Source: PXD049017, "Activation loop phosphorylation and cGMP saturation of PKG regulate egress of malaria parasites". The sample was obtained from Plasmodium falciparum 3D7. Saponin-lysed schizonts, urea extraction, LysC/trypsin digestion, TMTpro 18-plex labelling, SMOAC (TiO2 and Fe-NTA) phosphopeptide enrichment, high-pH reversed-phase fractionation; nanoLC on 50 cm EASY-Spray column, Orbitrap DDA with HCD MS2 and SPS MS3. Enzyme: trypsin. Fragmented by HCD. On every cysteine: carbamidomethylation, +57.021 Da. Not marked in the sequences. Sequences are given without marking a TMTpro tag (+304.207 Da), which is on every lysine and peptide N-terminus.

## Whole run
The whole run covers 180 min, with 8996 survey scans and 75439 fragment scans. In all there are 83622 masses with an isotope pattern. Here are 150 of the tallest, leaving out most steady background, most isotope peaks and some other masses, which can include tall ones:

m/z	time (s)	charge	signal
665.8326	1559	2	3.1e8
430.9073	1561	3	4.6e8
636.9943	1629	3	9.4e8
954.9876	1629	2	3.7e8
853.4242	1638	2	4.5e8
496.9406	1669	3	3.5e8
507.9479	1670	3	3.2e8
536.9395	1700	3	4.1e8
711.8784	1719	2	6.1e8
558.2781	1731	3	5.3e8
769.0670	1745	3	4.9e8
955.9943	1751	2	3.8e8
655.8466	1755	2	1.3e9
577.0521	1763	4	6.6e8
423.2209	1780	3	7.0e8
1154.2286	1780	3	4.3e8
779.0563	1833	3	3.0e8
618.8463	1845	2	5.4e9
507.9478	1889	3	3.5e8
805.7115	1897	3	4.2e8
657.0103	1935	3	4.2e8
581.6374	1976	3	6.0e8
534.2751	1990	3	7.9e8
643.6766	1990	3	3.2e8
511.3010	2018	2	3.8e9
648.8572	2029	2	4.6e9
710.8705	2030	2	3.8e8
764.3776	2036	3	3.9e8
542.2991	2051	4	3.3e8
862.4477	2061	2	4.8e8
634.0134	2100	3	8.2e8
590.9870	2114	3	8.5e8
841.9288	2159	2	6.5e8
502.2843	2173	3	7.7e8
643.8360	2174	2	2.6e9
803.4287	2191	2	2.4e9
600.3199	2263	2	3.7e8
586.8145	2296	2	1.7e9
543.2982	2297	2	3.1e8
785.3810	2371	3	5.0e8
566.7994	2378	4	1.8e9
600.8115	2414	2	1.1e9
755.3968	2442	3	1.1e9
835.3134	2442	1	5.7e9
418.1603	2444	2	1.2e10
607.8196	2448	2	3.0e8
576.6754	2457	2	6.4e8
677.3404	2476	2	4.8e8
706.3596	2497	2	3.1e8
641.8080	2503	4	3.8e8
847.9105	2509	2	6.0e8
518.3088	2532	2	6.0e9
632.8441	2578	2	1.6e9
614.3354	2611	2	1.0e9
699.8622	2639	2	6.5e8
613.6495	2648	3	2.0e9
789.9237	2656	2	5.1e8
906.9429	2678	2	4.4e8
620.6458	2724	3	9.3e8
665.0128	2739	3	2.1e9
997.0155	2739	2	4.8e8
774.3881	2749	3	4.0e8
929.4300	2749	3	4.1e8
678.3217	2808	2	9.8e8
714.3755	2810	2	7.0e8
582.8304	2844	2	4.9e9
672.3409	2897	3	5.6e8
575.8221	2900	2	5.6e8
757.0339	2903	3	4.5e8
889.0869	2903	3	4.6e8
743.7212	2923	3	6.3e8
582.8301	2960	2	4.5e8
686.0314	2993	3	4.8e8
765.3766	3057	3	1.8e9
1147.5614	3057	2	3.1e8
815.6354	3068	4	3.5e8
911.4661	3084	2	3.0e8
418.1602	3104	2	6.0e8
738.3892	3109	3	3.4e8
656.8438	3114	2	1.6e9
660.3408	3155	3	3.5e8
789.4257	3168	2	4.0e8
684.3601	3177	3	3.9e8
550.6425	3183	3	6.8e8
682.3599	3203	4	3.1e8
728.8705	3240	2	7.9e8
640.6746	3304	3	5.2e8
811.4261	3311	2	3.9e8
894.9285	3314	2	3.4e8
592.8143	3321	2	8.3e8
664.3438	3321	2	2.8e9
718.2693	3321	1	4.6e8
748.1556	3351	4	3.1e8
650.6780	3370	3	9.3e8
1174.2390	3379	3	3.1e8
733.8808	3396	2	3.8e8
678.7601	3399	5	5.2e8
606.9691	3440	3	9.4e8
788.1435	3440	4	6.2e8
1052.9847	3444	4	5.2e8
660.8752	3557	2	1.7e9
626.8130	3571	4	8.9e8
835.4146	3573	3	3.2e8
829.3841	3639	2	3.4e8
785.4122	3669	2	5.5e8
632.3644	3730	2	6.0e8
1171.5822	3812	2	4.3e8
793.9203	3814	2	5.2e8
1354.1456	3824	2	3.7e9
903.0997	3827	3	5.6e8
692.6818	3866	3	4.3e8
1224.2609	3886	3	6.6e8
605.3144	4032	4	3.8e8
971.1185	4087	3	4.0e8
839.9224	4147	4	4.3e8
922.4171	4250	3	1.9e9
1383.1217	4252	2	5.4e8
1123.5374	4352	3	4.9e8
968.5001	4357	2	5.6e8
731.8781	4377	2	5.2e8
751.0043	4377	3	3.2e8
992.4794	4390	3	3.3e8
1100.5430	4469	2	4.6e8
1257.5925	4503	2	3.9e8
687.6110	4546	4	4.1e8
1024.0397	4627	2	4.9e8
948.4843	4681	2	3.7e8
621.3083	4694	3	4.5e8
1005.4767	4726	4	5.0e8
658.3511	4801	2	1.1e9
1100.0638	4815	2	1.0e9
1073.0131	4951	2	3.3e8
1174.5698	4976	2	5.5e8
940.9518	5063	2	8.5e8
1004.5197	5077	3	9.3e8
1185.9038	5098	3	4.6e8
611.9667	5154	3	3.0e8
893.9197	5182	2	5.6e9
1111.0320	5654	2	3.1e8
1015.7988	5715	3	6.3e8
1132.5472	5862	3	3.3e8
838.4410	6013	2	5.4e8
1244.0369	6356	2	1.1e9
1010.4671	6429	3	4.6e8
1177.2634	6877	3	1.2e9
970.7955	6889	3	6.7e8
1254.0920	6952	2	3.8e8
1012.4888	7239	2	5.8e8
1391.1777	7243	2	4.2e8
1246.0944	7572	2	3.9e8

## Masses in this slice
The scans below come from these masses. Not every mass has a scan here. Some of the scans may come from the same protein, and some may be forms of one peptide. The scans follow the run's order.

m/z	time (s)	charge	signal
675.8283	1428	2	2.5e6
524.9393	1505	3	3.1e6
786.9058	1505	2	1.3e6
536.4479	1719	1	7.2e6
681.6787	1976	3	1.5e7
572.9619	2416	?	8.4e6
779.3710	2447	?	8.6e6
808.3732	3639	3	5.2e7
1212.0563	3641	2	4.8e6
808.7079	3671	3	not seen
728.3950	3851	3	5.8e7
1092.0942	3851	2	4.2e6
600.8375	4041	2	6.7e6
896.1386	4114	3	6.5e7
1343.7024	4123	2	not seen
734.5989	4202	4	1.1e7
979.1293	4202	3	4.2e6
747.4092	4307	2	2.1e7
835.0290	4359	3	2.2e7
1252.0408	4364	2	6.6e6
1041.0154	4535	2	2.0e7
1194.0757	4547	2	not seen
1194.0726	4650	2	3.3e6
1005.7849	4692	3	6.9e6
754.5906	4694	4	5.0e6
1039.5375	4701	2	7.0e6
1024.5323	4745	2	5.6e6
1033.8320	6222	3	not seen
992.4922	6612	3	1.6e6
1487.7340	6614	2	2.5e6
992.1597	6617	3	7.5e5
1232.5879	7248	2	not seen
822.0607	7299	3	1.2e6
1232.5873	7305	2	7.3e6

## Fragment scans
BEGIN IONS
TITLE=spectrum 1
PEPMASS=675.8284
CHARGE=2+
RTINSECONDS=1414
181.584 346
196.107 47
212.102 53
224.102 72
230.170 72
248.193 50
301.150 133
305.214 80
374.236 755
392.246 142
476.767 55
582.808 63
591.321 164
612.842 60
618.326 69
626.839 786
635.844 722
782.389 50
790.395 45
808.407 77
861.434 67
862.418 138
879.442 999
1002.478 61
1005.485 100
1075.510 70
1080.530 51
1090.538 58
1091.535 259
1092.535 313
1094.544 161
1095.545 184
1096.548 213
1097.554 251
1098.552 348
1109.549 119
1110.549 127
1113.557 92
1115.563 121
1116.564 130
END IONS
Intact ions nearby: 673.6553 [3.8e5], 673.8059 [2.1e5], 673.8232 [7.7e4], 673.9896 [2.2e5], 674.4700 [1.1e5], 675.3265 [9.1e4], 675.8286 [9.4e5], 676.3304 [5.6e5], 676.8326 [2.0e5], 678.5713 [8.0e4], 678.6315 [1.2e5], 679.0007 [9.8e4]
What each peak is: y3 +PNA = 301.150 | y7 = 782.389 | y8 +P = 879.442 | y8-NH3 = 862.418 | b6-H3PO4++ = 476.767 | p-H3PO4++ = 626.839 | cleaved tag = 305.214
Matches:
#1 S(+79.97)PPRNNPNA (confidence 0.90)
From: mRNA methyltransferase, putative (PF3D7_1235500, Q8I567)

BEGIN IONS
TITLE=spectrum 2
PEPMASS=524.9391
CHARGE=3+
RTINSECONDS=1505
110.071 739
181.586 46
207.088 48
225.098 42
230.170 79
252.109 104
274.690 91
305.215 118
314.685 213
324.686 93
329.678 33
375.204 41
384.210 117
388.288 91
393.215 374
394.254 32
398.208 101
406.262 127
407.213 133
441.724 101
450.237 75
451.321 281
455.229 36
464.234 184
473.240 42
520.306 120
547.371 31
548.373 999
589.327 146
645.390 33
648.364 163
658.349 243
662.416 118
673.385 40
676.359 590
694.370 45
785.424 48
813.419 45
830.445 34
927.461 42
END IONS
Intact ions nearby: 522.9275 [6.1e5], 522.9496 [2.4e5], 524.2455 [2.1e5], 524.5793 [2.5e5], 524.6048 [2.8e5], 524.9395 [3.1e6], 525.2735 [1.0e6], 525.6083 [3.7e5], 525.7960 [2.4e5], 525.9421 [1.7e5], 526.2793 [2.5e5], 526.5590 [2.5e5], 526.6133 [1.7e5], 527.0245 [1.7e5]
What each peak is: y1 +K = 451.321 | y2 +P = 548.373 | y2++ = 274.690 | y3 +N = 662.416 | b1 +T = 406.262 | b2 +N = 520.306 | y3-NH3 = 645.390 | b3-H3PO4 = 589.327 | b4-H3PO4 = 676.359 | b5-H3PO4 = 813.419 | b5-H3PO4++ = 407.213 | b6-H3PO4 = 927.461 | b6-H3PO4++ = 464.234 | int SH-H2O = 207.088 | int SH = 225.098 | int HN = 252.109 | Imm-H = 110.071 | cleaved tag = 305.215
Matches:
#1 TNS(+79.97)SHNPK (confidence 0.85)
#2 TNSS(+79.97)HNPK (confidence 0.15)
From: CTP synthase (PF3D7_1410200, Q8ILZ3)

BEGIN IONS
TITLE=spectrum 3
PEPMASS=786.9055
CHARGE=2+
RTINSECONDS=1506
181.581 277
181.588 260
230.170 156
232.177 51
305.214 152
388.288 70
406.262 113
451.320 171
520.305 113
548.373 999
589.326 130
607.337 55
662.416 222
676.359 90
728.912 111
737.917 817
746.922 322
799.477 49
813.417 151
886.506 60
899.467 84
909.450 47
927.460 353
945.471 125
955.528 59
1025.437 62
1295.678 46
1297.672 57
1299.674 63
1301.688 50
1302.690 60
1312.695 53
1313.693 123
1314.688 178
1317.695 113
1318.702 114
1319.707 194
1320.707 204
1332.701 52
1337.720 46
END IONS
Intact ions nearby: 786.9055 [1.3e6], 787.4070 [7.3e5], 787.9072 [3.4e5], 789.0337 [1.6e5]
Same neutral mass as scan 2, at another charge and at about the same time. The peaks in common include that scan's b1, b2, y1, y2 and y3.
What each peak is: y1 +K = 451.320 | y2 +P = 548.373 | y3 +N = 662.416 | y4 +H = 799.477 | y5 +S = 886.506 | b1 +T = 406.262 | b2 +N = 520.305 | b6 = 1025.437 | y6-H3PO4 = 955.528 | b3-H3PO4 = 589.326 | b4-H3PO4 = 676.359 | b5-H3PO4 = 813.417 | b6-H3PO4 = 927.460 | p-H3PO4++ = 737.917 | cleaved tag = 305.214
Matches:
#1 TNS(+79.97)SHNPK (confidence 0.65)
#2 TNSS(+79.97)HNPK (confidence 0.30)
From: CTP synthase (PF3D7_1410200, Q8ILZ3)

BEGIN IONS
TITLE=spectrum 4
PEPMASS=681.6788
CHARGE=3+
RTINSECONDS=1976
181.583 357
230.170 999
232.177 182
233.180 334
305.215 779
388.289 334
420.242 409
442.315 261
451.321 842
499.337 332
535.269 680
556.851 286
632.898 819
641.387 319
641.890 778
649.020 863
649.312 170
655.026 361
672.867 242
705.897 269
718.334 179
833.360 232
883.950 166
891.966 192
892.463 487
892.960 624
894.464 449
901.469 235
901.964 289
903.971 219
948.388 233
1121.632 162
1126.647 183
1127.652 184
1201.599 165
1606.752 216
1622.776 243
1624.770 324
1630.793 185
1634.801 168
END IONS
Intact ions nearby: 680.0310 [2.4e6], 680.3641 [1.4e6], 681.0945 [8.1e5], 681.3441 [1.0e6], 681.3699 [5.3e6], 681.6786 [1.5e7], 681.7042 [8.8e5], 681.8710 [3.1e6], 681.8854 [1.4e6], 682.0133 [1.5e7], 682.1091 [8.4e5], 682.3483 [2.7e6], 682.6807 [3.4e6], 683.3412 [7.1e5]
What each peak is: no assignments
Matches: no confident match

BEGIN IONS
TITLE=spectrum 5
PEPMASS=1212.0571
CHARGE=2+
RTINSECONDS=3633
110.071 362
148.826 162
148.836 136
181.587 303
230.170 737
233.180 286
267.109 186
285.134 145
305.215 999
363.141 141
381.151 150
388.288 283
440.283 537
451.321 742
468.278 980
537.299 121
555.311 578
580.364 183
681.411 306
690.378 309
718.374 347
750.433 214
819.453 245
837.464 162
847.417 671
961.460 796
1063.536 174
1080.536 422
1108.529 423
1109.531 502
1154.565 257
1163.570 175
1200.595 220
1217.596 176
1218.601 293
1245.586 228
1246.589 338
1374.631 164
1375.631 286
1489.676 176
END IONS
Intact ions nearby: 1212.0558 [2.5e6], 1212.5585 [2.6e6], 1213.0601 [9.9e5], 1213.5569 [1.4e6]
What each peak is: y1 +K = 451.321 | y2 +E = 580.364 | y3 +T = 681.411 | b1 +Y = 468.278 | b2 +S = 555.311 | b3 +Y = 718.374 | b4 +E = 847.417 | b5 +N = 961.460 | b6 +F = 1108.529 | b7 +H = 1245.586 | b8 +E = 1374.631 | y4-H3PO4 = 750.433 | y5-H3PO4 = 837.464 | b2-H2O = 537.299 | a1 = 440.283 | a3 = 690.378 | a6 = 1080.536 | a7 = 1217.596 | int HE = 267.109 | int FH = 285.134 | int HEN-H2O = 363.141 | int HEN = 381.151 | Imm-H = 110.071 | cleaved tag = 305.215 | b6 iso1 = 1109.531 | b7 iso1 = 1246.589
Matches:
#1 YSYENFHENSS(+79.97)TEK (confidence 0.85)
#2 YSYENFHENS(+79.97)STEK (confidence 0.10)
From: CTP synthase (PF3D7_1410200, Q8ILZ3)

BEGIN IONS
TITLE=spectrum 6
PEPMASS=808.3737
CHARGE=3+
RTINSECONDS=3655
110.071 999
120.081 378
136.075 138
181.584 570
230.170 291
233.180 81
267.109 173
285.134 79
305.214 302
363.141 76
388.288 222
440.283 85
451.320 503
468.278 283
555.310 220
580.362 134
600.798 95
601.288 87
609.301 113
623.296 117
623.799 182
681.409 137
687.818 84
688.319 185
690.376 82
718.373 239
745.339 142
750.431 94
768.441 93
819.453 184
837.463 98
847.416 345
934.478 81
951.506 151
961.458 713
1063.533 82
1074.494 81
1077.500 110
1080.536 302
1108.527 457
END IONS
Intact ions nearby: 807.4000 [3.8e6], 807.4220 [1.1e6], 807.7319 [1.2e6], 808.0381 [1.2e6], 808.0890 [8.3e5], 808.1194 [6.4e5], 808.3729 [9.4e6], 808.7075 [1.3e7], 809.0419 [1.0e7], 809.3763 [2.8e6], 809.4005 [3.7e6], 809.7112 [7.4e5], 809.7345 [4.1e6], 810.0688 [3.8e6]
Same neutral mass as scan 5, in a different charge state and at about the same time. A modification may sit on another residue here, which would move the fragments between the two sites. Recurring here: that scan's b2, b3, b4, b5, b6, y1, y2 and y3.
What each peak is: y1 +K = 451.320 | y2 +E = 580.362 | y3 +T = 681.409 | y4 +S = 768.441 | b1 +Y = 468.278 | b2 +S = 555.310 | b3 +Y = 718.373 | b4 +E = 847.416 | b5 +N = 961.458 | b6 +F = 1108.527 | b7++ +H = 623.296 | b8++ +E = 687.818 | y4-H2O = 750.431 | y5-H3PO4 = 837.463 | y6-H3PO4 = 951.506 | y8-H3PO4++ = 609.301 | a1 = 440.283 | a3 = 690.376 | a6 = 1080.536 | int HE = 267.109 | int FH = 285.134 | Imm-H = 110.071 | Imm-F = 120.081 | Imm-Y = 136.075 | cleaved tag = 305.214
Matches:
#1 YSYENFHENS(+79.97)STEK (confidence 0.80)
#2 YSYENFHENSS(+79.97)TEK (confidence 0.15)
From: CTP synthase (PF3D7_1410200, Q8ILZ3)

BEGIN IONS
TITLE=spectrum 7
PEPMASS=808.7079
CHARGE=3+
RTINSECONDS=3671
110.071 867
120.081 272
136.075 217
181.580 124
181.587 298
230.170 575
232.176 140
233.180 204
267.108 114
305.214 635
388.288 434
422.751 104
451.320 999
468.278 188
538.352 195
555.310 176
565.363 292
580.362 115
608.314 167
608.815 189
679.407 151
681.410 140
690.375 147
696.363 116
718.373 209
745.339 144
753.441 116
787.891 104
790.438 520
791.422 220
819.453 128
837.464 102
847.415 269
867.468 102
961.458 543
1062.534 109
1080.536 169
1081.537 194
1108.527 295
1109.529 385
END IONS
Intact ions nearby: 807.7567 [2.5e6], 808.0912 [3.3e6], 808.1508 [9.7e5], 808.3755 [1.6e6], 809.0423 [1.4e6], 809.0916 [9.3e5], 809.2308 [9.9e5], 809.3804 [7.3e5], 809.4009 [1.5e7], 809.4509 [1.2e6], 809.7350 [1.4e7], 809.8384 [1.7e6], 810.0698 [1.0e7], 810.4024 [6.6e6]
What each peak is: y1 +K = 451.320 | y2 +E = 580.362 | y3 +T = 681.410 | b1 +Y = 468.278 | b2 +S = 555.310 | b3 +Y = 718.373 | b4 +E = 847.415 | b5 +N = 961.458 | b6 +F = 1108.527 | y5-H3PO4 = 837.464 | a3 = 690.375 | a6 = 1080.536 | int HE = 267.108 | Imm-H = 110.071 | Imm-F = 120.081 | Imm-Y = 136.075 | cleaved tag = 305.214 | a6 iso1 = 1081.537 | b6 iso1 = 1109.529
Matches:
#1 YSYENFHENSS(+79.97)TEK picked at isotope +1 (confidence 0.55)
#2 YSYENFHENS(+79.97)STEK picked at isotope +1 (confidence 0.35)
From: CTP synthase (PF3D7_1410200, Q8ILZ3)

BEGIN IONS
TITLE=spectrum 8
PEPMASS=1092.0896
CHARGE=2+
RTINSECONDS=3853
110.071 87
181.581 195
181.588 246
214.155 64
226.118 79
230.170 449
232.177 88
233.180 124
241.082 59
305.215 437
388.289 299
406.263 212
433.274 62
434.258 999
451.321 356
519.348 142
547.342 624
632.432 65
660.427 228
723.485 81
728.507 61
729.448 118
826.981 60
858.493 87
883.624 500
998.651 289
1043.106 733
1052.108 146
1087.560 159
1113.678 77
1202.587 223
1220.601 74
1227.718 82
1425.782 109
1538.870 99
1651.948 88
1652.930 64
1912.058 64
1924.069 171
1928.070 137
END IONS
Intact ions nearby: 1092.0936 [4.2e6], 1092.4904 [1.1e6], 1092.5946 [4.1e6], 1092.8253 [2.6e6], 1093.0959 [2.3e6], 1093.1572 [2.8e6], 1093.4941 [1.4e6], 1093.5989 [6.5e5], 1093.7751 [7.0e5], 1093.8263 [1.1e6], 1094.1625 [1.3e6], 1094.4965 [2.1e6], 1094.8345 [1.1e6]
What each peak is: y1 +K = 451.321 | y2 +K = 883.624 | y3 +D = 998.651 | y4 +D = 1113.678 | y5 +N = 1227.718 | b1 +E = 434.258 | b2 +I = 547.342 | b3 +I = 660.427 | y7-H3PO4 = 1425.782 | y8-H3PO4 = 1538.870 | y9-H3PO4 = 1651.948 | b4-H3PO4 = 729.448 | b5-H3PO4 = 858.493 | b7-H3PO4 = 1087.560 | b8-H3PO4 = 1202.587 | a1 = 406.263 | a2 = 519.348 | a3 = 632.432 | p-H3PO4++ = 1043.106 | cleaved tag = 305.215
Matches:
#1 EIIS(+79.97)ENDDKK (confidence 0.99)
From: Uncharacterized protein (PF3D7_1451200, Q8IKW4)

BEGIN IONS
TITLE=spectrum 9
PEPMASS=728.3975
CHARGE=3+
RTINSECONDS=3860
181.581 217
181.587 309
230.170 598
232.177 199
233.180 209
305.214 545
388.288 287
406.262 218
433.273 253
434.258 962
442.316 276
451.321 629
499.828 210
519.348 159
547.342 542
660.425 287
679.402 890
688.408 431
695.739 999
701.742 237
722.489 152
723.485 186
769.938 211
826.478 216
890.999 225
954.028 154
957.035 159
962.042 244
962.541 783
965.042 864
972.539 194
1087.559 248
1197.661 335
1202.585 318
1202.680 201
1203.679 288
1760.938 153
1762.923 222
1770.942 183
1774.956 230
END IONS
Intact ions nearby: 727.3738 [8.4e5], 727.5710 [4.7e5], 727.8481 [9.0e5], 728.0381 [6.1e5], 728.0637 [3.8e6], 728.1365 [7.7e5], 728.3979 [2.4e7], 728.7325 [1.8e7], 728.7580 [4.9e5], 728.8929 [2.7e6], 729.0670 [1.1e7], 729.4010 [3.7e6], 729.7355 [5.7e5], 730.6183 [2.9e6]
The same neutral mass as scan 8, in a different charge state and at about the same time. Shared peaks include scan 8's b1, b2, b3 and y1.
What each peak is: y1 +K = 451.321 | y2++ +K = 442.316 | y3++ +D = 499.828 | b1 +E = 434.258 | b2 +I = 547.342 | b3 +I = 660.425 | y8-H3PO4++ = 769.938 | y9-H3PO4++ = 826.478 | b6-H3PO4 = 972.539 | b7-H3PO4 = 1087.559 | b8-H3PO4 = 1202.585 | a1 = 406.262 | a2 = 519.348 | p-H3PO4+++ = 695.739 | cleaved tag = 305.214
Matches:
#1 EIIS(+79.97)ENDDKK (confidence 0.99)
From: Uncharacterized protein (PF3D7_1451200, Q8IKW4)

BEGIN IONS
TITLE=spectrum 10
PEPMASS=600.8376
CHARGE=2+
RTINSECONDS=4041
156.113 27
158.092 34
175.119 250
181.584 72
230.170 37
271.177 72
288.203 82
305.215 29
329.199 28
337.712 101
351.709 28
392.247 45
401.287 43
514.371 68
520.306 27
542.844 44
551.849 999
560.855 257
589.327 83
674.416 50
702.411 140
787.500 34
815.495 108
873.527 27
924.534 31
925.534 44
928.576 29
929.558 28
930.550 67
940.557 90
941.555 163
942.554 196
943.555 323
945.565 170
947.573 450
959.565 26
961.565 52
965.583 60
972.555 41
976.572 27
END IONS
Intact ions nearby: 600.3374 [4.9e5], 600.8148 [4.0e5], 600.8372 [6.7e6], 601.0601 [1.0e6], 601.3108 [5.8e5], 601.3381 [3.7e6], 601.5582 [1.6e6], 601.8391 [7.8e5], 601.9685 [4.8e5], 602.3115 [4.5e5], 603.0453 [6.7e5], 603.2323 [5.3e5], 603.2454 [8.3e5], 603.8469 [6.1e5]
What each peak is: y1 +R = 175.119 | y2 +L = 288.203 | y3 +I = 401.287 | y4 +L = 514.371 | b1 +S = 392.247 | b2 +Q = 520.306 | y1-NH3 = 158.092 | y2-NH3 = 271.177 | b3-H3PO4 = 589.327 | b4-H3PO4 = 702.411 | b5-H3PO4 = 815.495 | b6-H3PO4 = 928.576 | p-H3PO4++ = 551.849 | cleaved tag = 305.215
Matches:
#1 SQS(+79.97)LILR (confidence 0.95)
From: CTP synthase (PF3D7_1410200, Q8ILZ3)

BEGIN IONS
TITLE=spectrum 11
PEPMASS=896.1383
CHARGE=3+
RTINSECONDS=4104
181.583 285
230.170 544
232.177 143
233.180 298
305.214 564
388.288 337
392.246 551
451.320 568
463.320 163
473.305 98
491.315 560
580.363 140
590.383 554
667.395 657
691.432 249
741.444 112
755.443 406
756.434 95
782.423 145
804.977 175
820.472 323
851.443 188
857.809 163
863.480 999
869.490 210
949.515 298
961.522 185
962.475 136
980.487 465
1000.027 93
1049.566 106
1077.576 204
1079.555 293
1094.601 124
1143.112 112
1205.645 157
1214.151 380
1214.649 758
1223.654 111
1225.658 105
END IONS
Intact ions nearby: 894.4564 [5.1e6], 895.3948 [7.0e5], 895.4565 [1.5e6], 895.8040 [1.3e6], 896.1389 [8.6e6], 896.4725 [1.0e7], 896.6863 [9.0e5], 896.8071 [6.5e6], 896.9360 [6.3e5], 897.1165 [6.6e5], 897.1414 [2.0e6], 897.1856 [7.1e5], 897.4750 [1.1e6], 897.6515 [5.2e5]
What each peak is: y1 +K = 451.320 | y2 +E = 580.363 | y3 +S = 667.395 | y4 +D = 782.423 | b1 +S = 392.246 | b2 +V = 491.315 | b3 +V = 590.383 | b4 +T = 691.432 | b5 +E = 820.472 | b6 +E = 949.515 | b7 +Q = 1077.576 | b8++ +K = 755.443 | b9++ +V = 804.977 | b10++ +E = 869.490 | y5-H3PO4 = 851.443 | y6-H3PO4 = 980.487 | y7-H3PO4 = 1079.555 | y8-H3PO4++ = 756.434 | y12-H3PO4++ = 1000.027 | y13-H3PO4++ = 1049.566 | b2-H2O = 473.305 | b12-H3PO4++ = 961.522 | a2 = 463.320 | p-H3PO4+++ = 863.480 | cleaved tag = 305.214
Matches:
#1 SVVTEEQKVES(+79.97)DSEK (confidence 0.99)
From: Glycophorin-binding protein 130 (GBP130, Q8I6U8)

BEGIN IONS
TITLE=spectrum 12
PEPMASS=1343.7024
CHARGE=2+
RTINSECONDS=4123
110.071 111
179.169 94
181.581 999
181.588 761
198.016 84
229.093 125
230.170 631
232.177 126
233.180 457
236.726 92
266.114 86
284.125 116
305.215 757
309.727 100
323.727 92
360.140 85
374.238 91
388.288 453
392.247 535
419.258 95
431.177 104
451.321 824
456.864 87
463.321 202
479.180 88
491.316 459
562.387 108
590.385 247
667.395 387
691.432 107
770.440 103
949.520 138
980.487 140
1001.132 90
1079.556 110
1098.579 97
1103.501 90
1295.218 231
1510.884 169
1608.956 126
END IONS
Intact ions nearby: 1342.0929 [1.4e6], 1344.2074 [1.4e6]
The same neutral mass as scan 11, in a different charge state and at about the same time. Recurring here: that scan's b1, b2, b3, b4, b6, y1 and y3.
What each peak is: y1 +K = 451.321 | y3 +SE = 667.395 | b1 +S = 392.247 | b2 +V = 491.316 | b3 +V = 590.385 | b4 +T = 691.432 | b6 +EE = 949.520 | b9 +QKV = 1608.956 | y6-H3PO4 = 980.487 | y7-H3PO4 = 1079.556 | a2 = 463.321 | a3 = 562.387 | int TEE = 360.140 | cleaved tag = 305.215
Matches:
#1 SVVTEEQKVES(+79.97)DSEK (confidence 0.99)
From: Glycophorin-binding protein 130 (GBP130, Q8I6U8)

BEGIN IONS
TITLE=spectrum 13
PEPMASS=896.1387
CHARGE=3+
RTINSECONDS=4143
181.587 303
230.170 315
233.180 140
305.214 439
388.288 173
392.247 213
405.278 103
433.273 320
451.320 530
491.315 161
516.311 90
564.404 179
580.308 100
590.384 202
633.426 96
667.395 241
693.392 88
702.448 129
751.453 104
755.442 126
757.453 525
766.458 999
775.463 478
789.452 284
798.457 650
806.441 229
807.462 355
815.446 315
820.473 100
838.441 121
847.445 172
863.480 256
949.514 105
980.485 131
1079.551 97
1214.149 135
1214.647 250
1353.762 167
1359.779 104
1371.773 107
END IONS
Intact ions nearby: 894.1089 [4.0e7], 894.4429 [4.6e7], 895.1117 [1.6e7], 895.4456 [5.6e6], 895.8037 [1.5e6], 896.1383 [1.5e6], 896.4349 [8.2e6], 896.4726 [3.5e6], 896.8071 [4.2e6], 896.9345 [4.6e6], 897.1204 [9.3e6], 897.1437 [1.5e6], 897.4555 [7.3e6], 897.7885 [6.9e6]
The same precursor as scan 11. The peaks in common include scan 11's b1, b2, b3, b5, b6, b8++, y1 and y3.
What each peak is: y1 +K = 451.320 | y3 +SE = 667.395 | b1 +S = 392.247 | b2 +V = 491.315 | b3 +V = 590.384 | b5 +TE = 820.473 | b6 +E = 949.514 | b8++ +QK = 755.442 | y6-H3PO4 = 980.485 | y7-H3PO4 = 1079.551 | p-H3PO4+++ = 863.480 | cleaved tag = 305.214
Matches:
#1 SVVTEEQKVES(+79.97)DSEK (confidence 0.98)
From: Glycophorin-binding protein 130 (GBP130, Q8I6U8)

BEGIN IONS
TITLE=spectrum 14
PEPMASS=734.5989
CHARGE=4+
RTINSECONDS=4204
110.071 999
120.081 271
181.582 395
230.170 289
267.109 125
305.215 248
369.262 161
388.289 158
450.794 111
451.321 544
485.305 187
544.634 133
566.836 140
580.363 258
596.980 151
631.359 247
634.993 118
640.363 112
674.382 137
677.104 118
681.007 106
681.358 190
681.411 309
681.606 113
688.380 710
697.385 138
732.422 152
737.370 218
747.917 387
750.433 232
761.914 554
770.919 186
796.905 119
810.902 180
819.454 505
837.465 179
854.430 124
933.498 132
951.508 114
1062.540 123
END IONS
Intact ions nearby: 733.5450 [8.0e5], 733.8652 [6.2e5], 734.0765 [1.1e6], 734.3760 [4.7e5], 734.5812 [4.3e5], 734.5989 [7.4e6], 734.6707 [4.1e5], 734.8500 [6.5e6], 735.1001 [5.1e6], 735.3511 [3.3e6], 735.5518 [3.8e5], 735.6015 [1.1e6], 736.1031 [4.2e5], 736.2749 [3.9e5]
Compared with scan 5, the neutral mass is about 512.27 Da heavier. The peaks in common include that scan's y1, y2 and y3.
What each peak is: y1 +K = 451.321 | y2 +E = 580.363 | y3 +T = 681.411 | b1++ +K = 369.262 | b2++ +Y = 450.794 | b6++ = 737.370 | b7++ +F = 810.902 | y4-H3PO4 = 750.433 | y5-H3PO4 = 837.465 | y6-H3PO4 = 951.508 | b3-H3PO4++ = 485.305 | b4-H3PO4++ = 566.836 | b5-H3PO4++ = 631.359 | b6-H3PO4++ = 688.380 | b7-H3PO4++ = 761.914 | int HE = 267.109 | Imm-H = 110.071 | Imm-F = 120.081 | cleaved tag = 305.215
Matches:
#1 KYS(+79.97)YENFHENSS(+79.97)TEK (confidence 0.85)
#2 KYS(+79.97)YENFHENS(+79.97)STEK (confidence 0.10)
From: CTP synthase (PF3D7_1410200, Q8ILZ3)

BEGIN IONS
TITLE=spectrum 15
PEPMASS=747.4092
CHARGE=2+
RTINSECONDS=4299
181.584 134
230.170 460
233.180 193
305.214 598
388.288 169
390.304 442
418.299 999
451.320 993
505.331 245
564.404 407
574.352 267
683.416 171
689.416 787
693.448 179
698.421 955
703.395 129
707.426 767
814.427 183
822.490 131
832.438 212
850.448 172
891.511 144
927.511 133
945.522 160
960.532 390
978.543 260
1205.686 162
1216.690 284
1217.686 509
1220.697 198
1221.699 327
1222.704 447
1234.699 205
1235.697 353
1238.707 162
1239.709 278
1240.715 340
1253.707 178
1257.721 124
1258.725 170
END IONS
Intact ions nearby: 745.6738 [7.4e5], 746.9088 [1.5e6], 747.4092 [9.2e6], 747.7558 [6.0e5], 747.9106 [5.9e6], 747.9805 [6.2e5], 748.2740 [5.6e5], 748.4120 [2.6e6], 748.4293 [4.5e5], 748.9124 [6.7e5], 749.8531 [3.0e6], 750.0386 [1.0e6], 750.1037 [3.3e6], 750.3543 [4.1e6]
What each peak is: y1 +K = 451.320 | y2 +I = 564.404 | y3 +E = 693.448 | y4 +E = 822.490 | b1 +L = 418.299 | b2 +S = 505.331 | y5-H3PO4 = 891.511 | y6-H3PO4 = 978.543 | b3-H3PO4 = 574.352 | b4-H3PO4 = 703.395 | b5-H3PO4 = 832.438 | b6-H3PO4 = 945.522 | a1 = 390.304 | p-H3PO4++ = 698.421 | cleaved tag = 305.214
Matches:
#1 LSS(+79.97)EEIK (confidence 0.90)

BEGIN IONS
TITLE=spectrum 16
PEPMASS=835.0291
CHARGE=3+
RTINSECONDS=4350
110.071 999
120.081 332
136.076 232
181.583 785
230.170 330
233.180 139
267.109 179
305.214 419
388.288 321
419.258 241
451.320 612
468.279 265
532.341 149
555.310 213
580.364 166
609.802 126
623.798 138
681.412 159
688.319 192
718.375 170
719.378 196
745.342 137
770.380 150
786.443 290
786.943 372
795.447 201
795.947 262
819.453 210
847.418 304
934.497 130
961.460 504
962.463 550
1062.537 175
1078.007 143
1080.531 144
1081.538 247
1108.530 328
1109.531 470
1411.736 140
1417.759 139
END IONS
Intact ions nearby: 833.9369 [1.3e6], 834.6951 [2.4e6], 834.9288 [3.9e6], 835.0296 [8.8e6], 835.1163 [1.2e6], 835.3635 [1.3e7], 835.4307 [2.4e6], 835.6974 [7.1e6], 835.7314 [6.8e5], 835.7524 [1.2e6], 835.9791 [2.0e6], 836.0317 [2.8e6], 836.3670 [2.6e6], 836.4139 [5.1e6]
Compared with scan 5, this peptide measures about 79.97 Da heavier. The peaks in common include scan 5's b2, b3, b4, b5, b6, y1, y2 and y3.
What each peak is: y1 +K = 451.320 | y2 +E = 580.364 | y3 +T = 681.412 | b1 +Y = 468.279 | b2 +S = 555.310 | b3 +Y = 718.375 | b4 +E = 847.418 | b5 +N = 961.460 | b6 +F = 1108.530 | a6 = 1080.531 | Imm-H = 110.071 | Imm-F = 120.081 | Imm-Y = 136.076 | cleaved tag = 305.214 | b5 iso1 = 962.463
Matches:
#1 YSYENFHENS(+79.97)S(+79.97)TEK (confidence 0.95)
From: CTP synthase (PF3D7_1410200, Q8ILZ3)

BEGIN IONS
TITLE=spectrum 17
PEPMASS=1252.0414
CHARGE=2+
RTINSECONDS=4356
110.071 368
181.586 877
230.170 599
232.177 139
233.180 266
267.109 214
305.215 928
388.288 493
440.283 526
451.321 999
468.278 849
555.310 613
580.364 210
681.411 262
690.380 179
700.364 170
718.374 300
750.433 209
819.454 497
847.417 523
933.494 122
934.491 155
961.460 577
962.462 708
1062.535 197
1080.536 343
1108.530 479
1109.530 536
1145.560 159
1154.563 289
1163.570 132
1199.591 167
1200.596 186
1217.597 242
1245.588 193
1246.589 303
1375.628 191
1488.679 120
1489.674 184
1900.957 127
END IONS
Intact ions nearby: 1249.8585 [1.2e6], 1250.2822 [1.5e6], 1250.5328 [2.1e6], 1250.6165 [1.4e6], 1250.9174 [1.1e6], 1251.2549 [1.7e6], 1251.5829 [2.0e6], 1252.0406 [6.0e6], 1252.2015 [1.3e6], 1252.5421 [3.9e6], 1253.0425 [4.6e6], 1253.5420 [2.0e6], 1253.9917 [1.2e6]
Same neutral mass as scan 16, in a different charge state and at about the same time. Recurring here: scan 16's b2, b3, b4, b5, b6, y1, y2 and y3.
What each peak is: y1 +K = 451.321 | y2 +E = 580.364 | y3 +T = 681.411 | b1 +Y = 468.278 | b2 +S = 555.310 | b3 +Y = 718.374 | b4 +E = 847.417 | b5 +N = 961.460 | b6 +F = 1108.530 | b7 +H = 1245.588 | b9 +EN = 1488.679 | y4-H3PO4 = 750.433 | b3-H2O = 700.364 | a1 = 440.283 | a3 = 690.380 | a6 = 1080.536 | a7 = 1217.597 | int HE = 267.109 | Imm-H = 110.071 | cleaved tag = 305.215 | b6 iso1 = 1109.530 | b9 iso1 = 1489.674
Matches:
#1 YSYENFHENS(+79.97)S(+79.97)TEK (confidence 0.98)
From: CTP synthase (PF3D7_1410200, Q8ILZ3)

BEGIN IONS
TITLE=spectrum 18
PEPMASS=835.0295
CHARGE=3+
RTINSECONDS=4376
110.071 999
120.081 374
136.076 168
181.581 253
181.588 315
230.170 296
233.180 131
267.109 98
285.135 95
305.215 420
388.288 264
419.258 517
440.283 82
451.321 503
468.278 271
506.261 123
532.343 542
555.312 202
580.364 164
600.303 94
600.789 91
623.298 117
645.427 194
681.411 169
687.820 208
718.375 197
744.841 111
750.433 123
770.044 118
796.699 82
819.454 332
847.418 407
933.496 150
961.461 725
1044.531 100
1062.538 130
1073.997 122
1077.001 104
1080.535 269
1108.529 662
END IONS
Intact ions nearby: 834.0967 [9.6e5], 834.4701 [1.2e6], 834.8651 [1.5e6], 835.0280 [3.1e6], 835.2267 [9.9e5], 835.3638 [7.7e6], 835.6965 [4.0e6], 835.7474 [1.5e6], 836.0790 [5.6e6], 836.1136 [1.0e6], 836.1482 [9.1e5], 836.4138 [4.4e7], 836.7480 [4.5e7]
The same precursor as scan 16 and at about the same time. Shared peaks include that scan's b2, b3, b4, b5, b6, y1, y2 and y3.
What each peak is: y1 +K = 451.321 | y2 +E = 580.364 | y3 +T = 681.411 | b1 +Y = 468.278 | b2 +S = 555.312 | b3 +Y = 718.375 | b4 +E = 847.418 | b5 +N = 961.461 | b6 +F = 1108.529 | b7++ +H = 623.298 | b8++ +E = 687.820 | b9++ +N = 744.841 | y4-H3PO4 = 750.433 | a1 = 440.283 | a6 = 1080.535 | int HE = 267.109 | int FH = 285.135 | Imm-H = 110.071 | Imm-F = 120.081 | Imm-Y = 136.076 | cleaved tag = 305.215
Matches:
#1 YSYENFHENS(+79.97)S(+79.97)TEK (confidence 0.95)
From: CTP synthase (PF3D7_1410200, Q8ILZ3)

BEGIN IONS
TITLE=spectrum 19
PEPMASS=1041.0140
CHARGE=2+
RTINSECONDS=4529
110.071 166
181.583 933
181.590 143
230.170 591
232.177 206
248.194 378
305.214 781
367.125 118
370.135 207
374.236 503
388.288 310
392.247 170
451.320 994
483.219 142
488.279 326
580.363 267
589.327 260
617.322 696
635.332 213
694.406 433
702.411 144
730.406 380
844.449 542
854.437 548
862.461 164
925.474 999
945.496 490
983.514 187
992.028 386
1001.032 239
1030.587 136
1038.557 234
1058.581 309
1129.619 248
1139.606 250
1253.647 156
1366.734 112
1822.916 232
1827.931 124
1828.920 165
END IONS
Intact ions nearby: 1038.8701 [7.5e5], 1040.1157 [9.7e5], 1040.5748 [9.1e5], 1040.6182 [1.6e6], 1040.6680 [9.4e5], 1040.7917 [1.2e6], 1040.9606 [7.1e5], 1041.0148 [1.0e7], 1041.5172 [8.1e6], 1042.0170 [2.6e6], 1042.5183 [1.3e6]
What each peak is: y1 +K = 451.320 | y2 +E = 580.363 | y3 +N = 694.406 | y4 +C = 854.437 | y5 +A = 925.474 | y6 +I = 1038.557 | y7 +T = 1139.606 | y8 +N = 1253.647 | y9 +L = 1366.734 | b2-H3PO4 = 488.279 | b3-H3PO4 = 617.322 | b4-H3PO4 = 730.406 | b5-H3PO4 = 844.449 | b6-H3PO4 = 945.496 | b7-H3PO4 = 1058.581 | b8-H3PO4 = 1129.619 | p-H3PO4++ = 992.028 | cleaved tag = 305.214
Matches:
#1 S(+79.97)NELNTIACNEK (confidence 0.99)
From: Uncharacterized protein (PF3D7_1451200, Q8IKW4)

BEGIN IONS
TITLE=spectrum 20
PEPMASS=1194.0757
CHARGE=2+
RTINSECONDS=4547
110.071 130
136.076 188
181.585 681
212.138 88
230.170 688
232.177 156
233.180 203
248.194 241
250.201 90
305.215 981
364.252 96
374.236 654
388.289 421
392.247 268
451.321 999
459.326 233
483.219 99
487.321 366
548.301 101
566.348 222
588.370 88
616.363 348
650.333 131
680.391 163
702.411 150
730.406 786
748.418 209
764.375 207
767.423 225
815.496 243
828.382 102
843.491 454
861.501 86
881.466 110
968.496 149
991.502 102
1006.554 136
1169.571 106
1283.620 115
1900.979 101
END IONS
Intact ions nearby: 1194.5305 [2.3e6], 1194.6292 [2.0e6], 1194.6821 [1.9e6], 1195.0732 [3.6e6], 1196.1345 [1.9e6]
What each peak is: y1 +K = 451.321 | y2 +D = 566.348 | y3 +N = 680.391 | y4 +S = 767.423 | y5 +N = 881.466 | y6 +S = 968.496 | y8 +SN = 1169.571 | y9 +N = 1283.620 | b4 = 828.382 | b2-H3PO4 = 487.321 | b3-H3PO4 = 616.363 | b4-H3PO4 = 730.406 | b5-H3PO4 = 843.491 | b6-H3PO4 = 1006.554 | Imm-Y = 136.076 | cleaved tag = 305.215
Matches:
#1 S(+79.97)IENIYNSNSNSNDK (confidence 0.99)
From: Uncharacterized protein (PF3D7_1451200, Q8IKW4)

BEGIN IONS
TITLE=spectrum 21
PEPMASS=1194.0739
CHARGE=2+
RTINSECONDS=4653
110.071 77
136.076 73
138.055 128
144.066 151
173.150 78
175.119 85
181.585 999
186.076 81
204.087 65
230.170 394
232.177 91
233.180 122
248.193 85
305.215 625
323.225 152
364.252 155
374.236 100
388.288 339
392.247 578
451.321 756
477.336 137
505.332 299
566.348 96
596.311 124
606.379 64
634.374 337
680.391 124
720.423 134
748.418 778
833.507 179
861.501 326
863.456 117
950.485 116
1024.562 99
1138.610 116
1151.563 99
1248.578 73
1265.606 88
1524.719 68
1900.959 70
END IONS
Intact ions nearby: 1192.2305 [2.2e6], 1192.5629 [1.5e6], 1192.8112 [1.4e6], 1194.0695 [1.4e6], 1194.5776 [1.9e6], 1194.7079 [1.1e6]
The same precursor as scan 20, but 2 min later. A modification may sit on another residue here, which would move the fragments between the two sites. The peaks in common include scan 20's y1, y2 and y3.
What each peak is: y1 +K = 451.321 | y2 +D = 566.348 | y3 +N = 680.391 | b1 +S = 392.247 | b2 +I = 505.332 | b3 +E = 634.374 | b4 +N = 748.418 | b5 +I = 861.501 | b6 +Y = 1024.562 | b7 +N = 1138.610 | y5-H3PO4 = 863.456 | y6-H3PO4 = 950.485 | y8-H3PO4 = 1151.563 | y9-H3PO4 = 1265.606 | a1 = 364.252 | a2 = 477.336 | a3 = 606.379 | a4 = 720.423 | a5 = 833.507 | Imm-Y = 136.076 | cleaved tag = 305.215
Matches:
#1 SIENIYNSNSNS(+79.97)NDK (confidence 0.90)
#2 SIENIYNSNS(+79.97)NSNDK (confidence 0.10)
From: Uncharacterized protein (PF3D7_1451200, Q8IKW4)

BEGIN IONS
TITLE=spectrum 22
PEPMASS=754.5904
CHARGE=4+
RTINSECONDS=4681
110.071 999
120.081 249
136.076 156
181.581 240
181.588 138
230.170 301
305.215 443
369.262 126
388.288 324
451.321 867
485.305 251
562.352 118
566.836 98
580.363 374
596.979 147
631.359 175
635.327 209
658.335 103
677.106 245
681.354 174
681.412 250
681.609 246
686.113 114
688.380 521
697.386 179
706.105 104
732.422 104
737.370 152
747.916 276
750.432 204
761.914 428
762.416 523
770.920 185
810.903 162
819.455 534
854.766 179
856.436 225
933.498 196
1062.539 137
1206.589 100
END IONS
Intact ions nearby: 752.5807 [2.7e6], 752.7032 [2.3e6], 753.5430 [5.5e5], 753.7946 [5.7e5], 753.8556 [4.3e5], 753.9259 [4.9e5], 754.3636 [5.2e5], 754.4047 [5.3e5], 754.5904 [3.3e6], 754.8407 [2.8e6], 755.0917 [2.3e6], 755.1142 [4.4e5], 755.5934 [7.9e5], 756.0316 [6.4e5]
Relative to scan 14, this peptide measures about 79.97 Da heavier. Shared peaks include that scan's b1++, b6++, b7++, y1, y2 and y3.
What each peak is: y1 +K = 451.321 | y2 +E = 580.363 | y3 +T = 681.412 | b1++ +K = 369.262 | b6++ = 737.370 | b7++ +F = 810.903 | y2-H2O = 562.352 | y4-H3PO4 = 750.432 | b3-H3PO4++ = 485.305 | b4-H3PO4++ = 566.836 | b5-H3PO4++ = 631.359 | b6-H3PO4++ = 688.380 | b7-H3PO4++ = 761.914 | Imm-H = 110.071 | Imm-F = 120.081 | Imm-Y = 136.076 | cleaved tag = 305.215 | b7-H3PO4++ iso1 = 762.416
Matches:
#1 KYS(+79.97)YENFHENS(+79.97)S(+79.97)TEK (confidence 0.95)
From: CTP synthase (PF3D7_1410200, Q8ILZ3)

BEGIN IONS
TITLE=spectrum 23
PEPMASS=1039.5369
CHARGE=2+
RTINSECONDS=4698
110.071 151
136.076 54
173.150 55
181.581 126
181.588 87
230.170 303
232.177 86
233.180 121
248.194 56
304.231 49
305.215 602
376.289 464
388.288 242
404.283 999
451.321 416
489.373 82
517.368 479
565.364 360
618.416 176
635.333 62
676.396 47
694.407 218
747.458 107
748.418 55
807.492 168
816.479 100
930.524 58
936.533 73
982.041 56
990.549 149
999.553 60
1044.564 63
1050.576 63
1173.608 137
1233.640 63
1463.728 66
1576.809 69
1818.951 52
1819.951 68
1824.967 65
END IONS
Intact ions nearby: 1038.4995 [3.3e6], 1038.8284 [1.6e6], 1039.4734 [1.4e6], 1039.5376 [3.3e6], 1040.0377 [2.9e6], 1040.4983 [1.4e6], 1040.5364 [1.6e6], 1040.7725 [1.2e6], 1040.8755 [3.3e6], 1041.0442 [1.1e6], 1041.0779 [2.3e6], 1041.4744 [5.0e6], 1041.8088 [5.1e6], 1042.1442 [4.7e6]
What each peak is: y1 +K = 451.321 | y2 +N = 565.364 | y3 +E = 694.407 | y4 +L = 807.492 | y5 +E = 936.533 | y6 +N = 1050.576 | b1 +V = 404.283 | b2 +I = 517.368 | b3 +T = 618.416 | b4 +E = 747.458 | y3-H2O = 676.396 | y8-H3PO4 = 1233.640 | y10-H3PO4 = 1463.728 | y11-H3PO4 = 1576.809 | b5-H3PO4 = 816.479 | b6-H3PO4 = 930.524 | b7-H3PO4 = 1044.564 | b8-H3PO4 = 1173.608 | a1 = 376.289 | a2 = 489.373 | p-H3PO4++ = 990.549 | cleaved tag = 305.215
Matches:
#1 VITES(+79.97)NNELENK (confidence 0.99)
From: Uncharacterized protein (PF3D7_1451200, Q8IKW4)

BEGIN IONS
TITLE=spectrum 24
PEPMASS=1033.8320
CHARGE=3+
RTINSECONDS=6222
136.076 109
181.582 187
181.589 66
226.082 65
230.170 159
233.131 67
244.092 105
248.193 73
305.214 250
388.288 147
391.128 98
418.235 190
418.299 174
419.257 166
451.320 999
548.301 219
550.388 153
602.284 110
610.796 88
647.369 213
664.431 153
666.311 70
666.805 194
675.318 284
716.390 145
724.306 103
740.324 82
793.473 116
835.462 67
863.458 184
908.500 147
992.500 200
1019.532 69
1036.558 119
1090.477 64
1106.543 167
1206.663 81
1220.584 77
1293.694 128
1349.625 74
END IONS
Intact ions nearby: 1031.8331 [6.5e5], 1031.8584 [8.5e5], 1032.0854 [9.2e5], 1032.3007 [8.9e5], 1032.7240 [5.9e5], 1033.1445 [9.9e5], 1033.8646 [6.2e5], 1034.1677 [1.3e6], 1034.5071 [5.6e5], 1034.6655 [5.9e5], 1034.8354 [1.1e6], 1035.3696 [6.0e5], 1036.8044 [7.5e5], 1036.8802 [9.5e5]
What each peak is: y1 +K = 451.320 | y2 +V = 550.388 | y3 +N = 664.431 | y4 +E = 793.473 | y5 +D = 908.500 | y6 +Q = 1036.558 | y8 +GI = 1206.663 | y9 +S = 1293.694 | b1 +N = 419.257 | b2 +E = 548.301 | b3 +V = 647.369 | b6 +S(+79.97)FE = 1090.477 | y6-NH3 = 1019.532 | b4-H3PO4 = 716.390 | b5-H3PO4 = 863.458 | b6-H3PO4 = 992.500 | b7-H3PO4 = 1106.543 | b8-H3PO4 = 1220.584 | b9-H3PO4 = 1349.625 | int EN-H2O = 226.082 | int EN = 244.092 | int NEM(+15.99) = 391.128 | cleaved tag = 305.214
Matches:
#1 NEVS(+79.97)FENNEM(+15.99)IVSGIQDENVK (confidence 0.99)
From: Uncharacterized protein (PF3D7_1451200, Q8IKW4)

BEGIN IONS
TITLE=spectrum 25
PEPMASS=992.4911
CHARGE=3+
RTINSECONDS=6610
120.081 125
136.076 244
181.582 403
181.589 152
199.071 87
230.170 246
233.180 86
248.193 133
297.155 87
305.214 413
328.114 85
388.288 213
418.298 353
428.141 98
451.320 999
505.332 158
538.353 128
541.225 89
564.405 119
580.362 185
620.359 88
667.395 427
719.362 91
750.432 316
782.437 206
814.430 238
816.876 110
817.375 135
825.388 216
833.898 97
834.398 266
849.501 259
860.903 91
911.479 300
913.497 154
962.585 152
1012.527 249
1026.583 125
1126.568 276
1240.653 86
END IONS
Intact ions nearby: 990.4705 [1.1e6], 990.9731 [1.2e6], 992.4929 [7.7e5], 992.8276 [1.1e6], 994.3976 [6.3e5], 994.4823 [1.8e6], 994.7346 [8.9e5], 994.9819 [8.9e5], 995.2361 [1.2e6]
What each peak is: y1 +K = 451.320 | y2 +E = 580.362 | y3 +S = 667.395 | y4 +M(+15.99) = 814.430 | y5 +V = 913.497 | y6 +I = 1026.583 | b1 +I = 418.298 | b2 +S = 505.332 | b4 +YN = 782.437 | b5 +E = 911.479 | b6 +T = 1012.527 | b7 +N = 1126.568 | y4-CH4SO = 750.432 | y5-CH4SO = 849.501 | y6-CH4SO = 962.585 | Imm-Y = 136.076 | cleaved tag = 305.214
Matches:
#1 ISYNETNLS(+79.97)ENDALIVM(+15.99)SEK picked at isotope +1 (confidence 0.98)
From: Uncharacterized protein (PF3D7_1451200, Q8IKW4)

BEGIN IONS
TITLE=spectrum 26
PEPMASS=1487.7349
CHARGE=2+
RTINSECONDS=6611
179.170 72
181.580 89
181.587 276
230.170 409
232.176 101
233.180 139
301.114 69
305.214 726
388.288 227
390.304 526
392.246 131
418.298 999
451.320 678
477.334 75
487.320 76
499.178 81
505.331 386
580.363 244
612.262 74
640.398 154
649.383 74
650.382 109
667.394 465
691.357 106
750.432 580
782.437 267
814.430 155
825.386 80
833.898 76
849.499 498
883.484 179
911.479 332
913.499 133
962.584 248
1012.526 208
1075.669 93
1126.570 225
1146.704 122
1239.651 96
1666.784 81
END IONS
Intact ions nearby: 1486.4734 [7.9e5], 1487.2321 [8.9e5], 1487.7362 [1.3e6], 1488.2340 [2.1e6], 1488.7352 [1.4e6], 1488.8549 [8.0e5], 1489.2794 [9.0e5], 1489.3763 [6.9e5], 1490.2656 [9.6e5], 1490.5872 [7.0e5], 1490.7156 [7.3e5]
What each peak is: y1 +K = 451.320 | y2 +E = 580.363 | y3 +S = 667.394 | y4 +M(+15.99) = 814.430 | y5 +V = 913.499 | b1 +I = 418.298 | b2 +S = 505.331 | b4 +YN = 782.437 | b5 +E = 911.479 | b6 +T = 1012.526 | b7 +N = 1126.570 | b8 +L = 1239.651 | y3-H2O = 649.383 | y4-CH4SO = 750.432 | y5-CH4SO = 849.499 | y6-CH4SO = 962.584 | y7-CH4SO = 1075.669 | y8-CH4SO = 1146.704 | b2-H2O = 487.320 | b3-H2O = 650.382 | b12-H3PO4 = 1666.784 | a1 = 390.304 | a2 = 477.334 | a3 = 640.398 | a5 = 883.484 | int NDA = 301.114 | cleaved tag = 305.214
Matches:
#1 ISYNETNLS(+79.97)ENDALIVM(+15.99)SEK (confidence 0.99)
From: Uncharacterized protein (PF3D7_1451200, Q8IKW4)

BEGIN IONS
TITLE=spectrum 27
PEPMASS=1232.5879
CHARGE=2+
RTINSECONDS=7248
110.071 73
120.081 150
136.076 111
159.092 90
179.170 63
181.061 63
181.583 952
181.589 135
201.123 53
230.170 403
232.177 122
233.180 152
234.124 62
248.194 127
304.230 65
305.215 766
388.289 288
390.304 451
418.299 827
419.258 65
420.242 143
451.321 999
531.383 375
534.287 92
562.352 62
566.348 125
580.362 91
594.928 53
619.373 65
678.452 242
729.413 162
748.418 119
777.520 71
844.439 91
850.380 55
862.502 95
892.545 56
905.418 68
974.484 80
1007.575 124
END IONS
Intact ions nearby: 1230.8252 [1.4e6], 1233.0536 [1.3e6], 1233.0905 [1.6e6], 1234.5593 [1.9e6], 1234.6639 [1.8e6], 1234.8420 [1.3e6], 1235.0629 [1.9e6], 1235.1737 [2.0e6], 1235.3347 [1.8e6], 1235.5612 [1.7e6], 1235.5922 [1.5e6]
What each peak is: y1 +K = 451.321 | y2 +D = 566.348 | y3 +Y = 729.413 | y4 +D = 844.439 | b1 +I = 418.299 | b2 +I = 531.383 | b3 +F = 678.452 | b4 +V = 777.520 | b5 +D = 892.545 | b6 +D = 1007.575 | a1 = 390.304 | Imm-F = 120.081 | Imm-Y = 136.076 | cleaved tag = 305.215
Matches:
#1 IIFVDDTTS(+79.97)DEDYDK (confidence 0.45)
#2 IIFVDDT(+79.97)TSDEDYDK (confidence 0.30)
#3 IIFVDDTT(+79.97)SDEDYDK (confidence 0.20)
From: CTP synthase (PF3D7_1410200, Q8ILZ3)

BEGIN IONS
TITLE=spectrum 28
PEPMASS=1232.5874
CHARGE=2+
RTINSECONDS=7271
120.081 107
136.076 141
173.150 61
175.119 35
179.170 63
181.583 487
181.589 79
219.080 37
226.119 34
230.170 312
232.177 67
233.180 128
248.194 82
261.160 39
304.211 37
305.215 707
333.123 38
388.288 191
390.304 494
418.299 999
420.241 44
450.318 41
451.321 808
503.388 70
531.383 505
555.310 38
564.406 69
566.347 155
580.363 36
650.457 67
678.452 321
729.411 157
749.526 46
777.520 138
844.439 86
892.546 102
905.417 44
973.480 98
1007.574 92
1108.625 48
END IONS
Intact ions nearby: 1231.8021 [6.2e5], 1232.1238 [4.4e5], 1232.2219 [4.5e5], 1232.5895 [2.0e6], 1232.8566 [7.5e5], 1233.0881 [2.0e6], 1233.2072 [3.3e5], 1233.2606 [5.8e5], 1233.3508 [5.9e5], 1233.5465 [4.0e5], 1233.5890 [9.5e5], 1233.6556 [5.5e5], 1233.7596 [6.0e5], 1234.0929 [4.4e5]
What each peak is: y1 +K = 451.321 | y2 +D = 566.347 | y3 +Y = 729.411 | y4 +D = 844.439 | y5 +E = 973.480 | b1 +I = 418.299 | b2 +I = 531.383 | b3 +F = 678.452 | b4 +V = 777.520 | b5 +D = 892.546 | b6 +D = 1007.574 | b7 +T = 1108.625 | a1 = 390.304 | a2 = 503.388 | a3 = 650.457 | a4 = 749.526 | int IF = 261.160 | Imm-F = 120.081 | Imm-Y = 136.076 | cleaved tag = 305.215
Matches:
#1 IIFVDDTTS(+79.97)DEDYDK (confidence 0.75)
#2 IIFVDDTT(+79.97)SDEDYDK (confidence 0.20)
From: CTP synthase (PF3D7_1410200, Q8ILZ3)

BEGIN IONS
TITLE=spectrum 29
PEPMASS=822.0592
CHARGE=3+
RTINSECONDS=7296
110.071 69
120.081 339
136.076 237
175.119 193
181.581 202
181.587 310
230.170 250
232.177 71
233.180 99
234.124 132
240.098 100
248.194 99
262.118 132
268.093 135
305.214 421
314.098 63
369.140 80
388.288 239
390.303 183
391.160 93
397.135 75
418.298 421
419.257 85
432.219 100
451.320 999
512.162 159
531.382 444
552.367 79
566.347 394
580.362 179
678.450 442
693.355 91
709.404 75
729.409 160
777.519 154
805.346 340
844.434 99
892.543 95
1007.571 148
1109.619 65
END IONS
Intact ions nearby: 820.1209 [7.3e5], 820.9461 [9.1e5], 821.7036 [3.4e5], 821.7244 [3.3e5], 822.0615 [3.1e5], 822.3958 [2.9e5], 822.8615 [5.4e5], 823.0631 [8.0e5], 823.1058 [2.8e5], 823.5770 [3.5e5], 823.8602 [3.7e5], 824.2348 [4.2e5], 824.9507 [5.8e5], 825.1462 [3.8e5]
What each peak is: y1 +K = 451.320 | y2 +D = 566.347 | y3 +Y = 729.409 | y4 +D = 844.434 | b1 +I = 418.298 | b2 +I = 531.382 | b3 +F = 678.450 | b4 +V = 777.519 | b5 +D = 892.543 | b6 +D = 1007.571 | a1 = 390.303 | Imm-F = 120.081 | Imm-Y = 136.076 | cleaved tag = 305.214
Matches:
#1 IIFVDDTTS(+79.97)DEDYDK (confidence 0.40)
#2 IIFVDDT(+79.97)TSDEDYDK (confidence 0.30)
#3 IIFVDDTT(+79.97)SDEDYDK (confidence 0.25)
From: CTP synthase (PF3D7_1410200, Q8ILZ3)

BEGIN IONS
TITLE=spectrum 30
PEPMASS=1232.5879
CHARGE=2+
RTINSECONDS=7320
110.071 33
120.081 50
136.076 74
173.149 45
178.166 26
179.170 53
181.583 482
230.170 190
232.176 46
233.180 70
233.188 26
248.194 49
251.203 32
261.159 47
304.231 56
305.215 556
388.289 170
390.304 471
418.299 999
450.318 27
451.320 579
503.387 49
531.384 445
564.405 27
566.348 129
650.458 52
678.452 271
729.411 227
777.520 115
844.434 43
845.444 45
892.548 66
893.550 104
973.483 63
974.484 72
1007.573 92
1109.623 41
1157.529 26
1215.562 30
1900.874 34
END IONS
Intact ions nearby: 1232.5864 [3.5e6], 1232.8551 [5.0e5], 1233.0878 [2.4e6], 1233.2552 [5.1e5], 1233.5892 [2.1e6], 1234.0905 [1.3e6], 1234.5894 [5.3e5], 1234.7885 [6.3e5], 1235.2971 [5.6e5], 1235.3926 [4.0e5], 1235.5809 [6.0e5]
What each peak is: y1 +K = 451.320 | y2 +D = 566.348 | y3 +Y = 729.411 | y4 +D = 844.434 | y5 +E = 973.483 | b1 +I = 418.299 | b2 +I = 531.384 | b3 +F = 678.452 | b4 +V = 777.520 | b5 +D = 892.548 | b6 +D = 1007.573 | y7-H3PO4 = 1157.529 | a1 = 390.304 | a2 = 503.387 | a3 = 650.458 | int IF = 261.159 | Imm-F = 120.081 | Imm-Y = 136.076 | cleaved tag = 305.215 | y4 iso1 = 845.444 | y5 iso1 = 974.484
Matches:
#1 IIFVDDTTS(+79.97)DEDYDK (confidence 0.70)
#2 IIFVDDT(+79.97)TSDEDYDK (confidence 0.20)
#3 IIFVDDTT(+79.97)SDEDYDK (confidence 0.10)
From: CTP synthase (PF3D7_1410200, Q8ILZ3)

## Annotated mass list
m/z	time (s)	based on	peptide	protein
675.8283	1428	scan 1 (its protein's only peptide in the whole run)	S(+79.97)PPRNNPNA	mRNA methyltransferase, putative (Q8I567) (rests on one peptide)
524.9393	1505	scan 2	TNS(+79.97)SHNPK (site uncertain)	CTP synthase (Q8ILZ3)
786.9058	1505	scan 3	TNS(+79.97)SHNPK (site uncertain)	CTP synthase (Q8ILZ3)
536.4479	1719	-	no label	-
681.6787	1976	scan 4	no label	-
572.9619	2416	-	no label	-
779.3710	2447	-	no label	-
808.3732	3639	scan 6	YSYENFHENS(+79.97)STEK (site uncertain)	CTP synthase (Q8ILZ3)
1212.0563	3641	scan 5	YSYENFHENSS(+79.97)TEK (site uncertain)	CTP synthase (Q8ILZ3)
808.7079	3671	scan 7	YSYENFHENSS(+79.97)TEK picked at isotope +1 (site uncertain)	CTP synthase (Q8ILZ3)
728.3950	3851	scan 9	EIIS(+79.97)ENDDKK	Uncharacterized protein (Q8IKW4)
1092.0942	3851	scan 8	EIIS(+79.97)ENDDKK	Uncharacterized protein (Q8IKW4)
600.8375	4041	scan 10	SQS(+79.97)LILR	CTP synthase (Q8ILZ3)
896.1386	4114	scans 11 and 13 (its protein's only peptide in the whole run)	SVVTEEQKVES(+79.97)DSEK	GBP130 (rests on one peptide)
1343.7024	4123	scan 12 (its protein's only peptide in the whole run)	SVVTEEQKVES(+79.97)DSEK	GBP130 (rests on one peptide)
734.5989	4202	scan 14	KYS(+79.97)YENFHENSS(+79.97)TEK (site uncertain)	CTP synthase (Q8ILZ3)
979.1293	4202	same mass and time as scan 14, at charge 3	KYS(+79.97)YENFHENSS(+79.97)TEK (site uncertain)	CTP synthase (Q8ILZ3)
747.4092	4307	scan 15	LSS(+79.97)EEIK	-
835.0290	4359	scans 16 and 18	YSYENFHENS(+79.97)S(+79.97)TEK	CTP synthase (Q8ILZ3)
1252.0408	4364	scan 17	YSYENFHENS(+79.97)S(+79.97)TEK	CTP synthase (Q8ILZ3)
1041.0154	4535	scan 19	S(+79.97)NELNTIACNEK	Uncharacterized protein (Q8IKW4)
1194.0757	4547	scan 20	S(+79.97)IENIYNSNSNSNDK	Uncharacterized protein (Q8IKW4)
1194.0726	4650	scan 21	SIENIYNSNSNS(+79.97)NDK (site uncertain)	Uncharacterized protein (Q8IKW4)
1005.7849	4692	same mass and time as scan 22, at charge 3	KYS(+79.97)YENFHENS(+79.97)S(+79.97)TEK	CTP synthase (Q8ILZ3)
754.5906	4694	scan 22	KYS(+79.97)YENFHENS(+79.97)S(+79.97)TEK	CTP synthase (Q8ILZ3)
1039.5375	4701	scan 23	VITES(+79.97)NNELENK	Uncharacterized protein (Q8IKW4)
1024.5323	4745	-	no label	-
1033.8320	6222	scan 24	NEVS(+79.97)FENNEM(+15.99)IVSGIQDENVK	Uncharacterized protein (Q8IKW4)
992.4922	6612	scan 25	ISYNETNLS(+79.97)ENDALIVM(+15.99)SEK picked at isotope +1	Uncharacterized protein (Q8IKW4)
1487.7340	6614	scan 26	ISYNETNLS(+79.97)ENDALIVM(+15.99)SEK	Uncharacterized protein (Q8IKW4)
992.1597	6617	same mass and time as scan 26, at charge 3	ISYNETNLS(+79.97)ENDALIVM(+15.99)SEK	Uncharacterized protein (Q8IKW4)
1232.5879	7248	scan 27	IIFVDDTTS(+79.97)DEDYDK (site uncertain)	CTP synthase (Q8ILZ3)
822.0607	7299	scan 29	IIFVDDTTS(+79.97)DEDYDK (site uncertain)	CTP synthase (Q8ILZ3)
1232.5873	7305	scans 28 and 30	IIFVDDTTS(+79.97)DEDYDK (site uncertain)	CTP synthase (Q8ILZ3)

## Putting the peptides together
- Scans 2, 3, 5, 6, 7, 10, 14, 16, 17, 18, 22, 27, 28, 29 and 30: 5 peptides of CTP synthase (PF3D7_1410200, Q8ILZ3). These scans cover residues 386-415, 595-602 and 674-680 of its 858 residues.
- Scans 8, 9, 19, 20, 21, 23, 24, 25 and 26: 6 peptides of Uncharacterized protein (PF3D7_1451200, Q8IKW4). These scans cover residues 62-73, 164-173, 295-315, 330-341, 343-362 and 767-781 of its 1504 residues.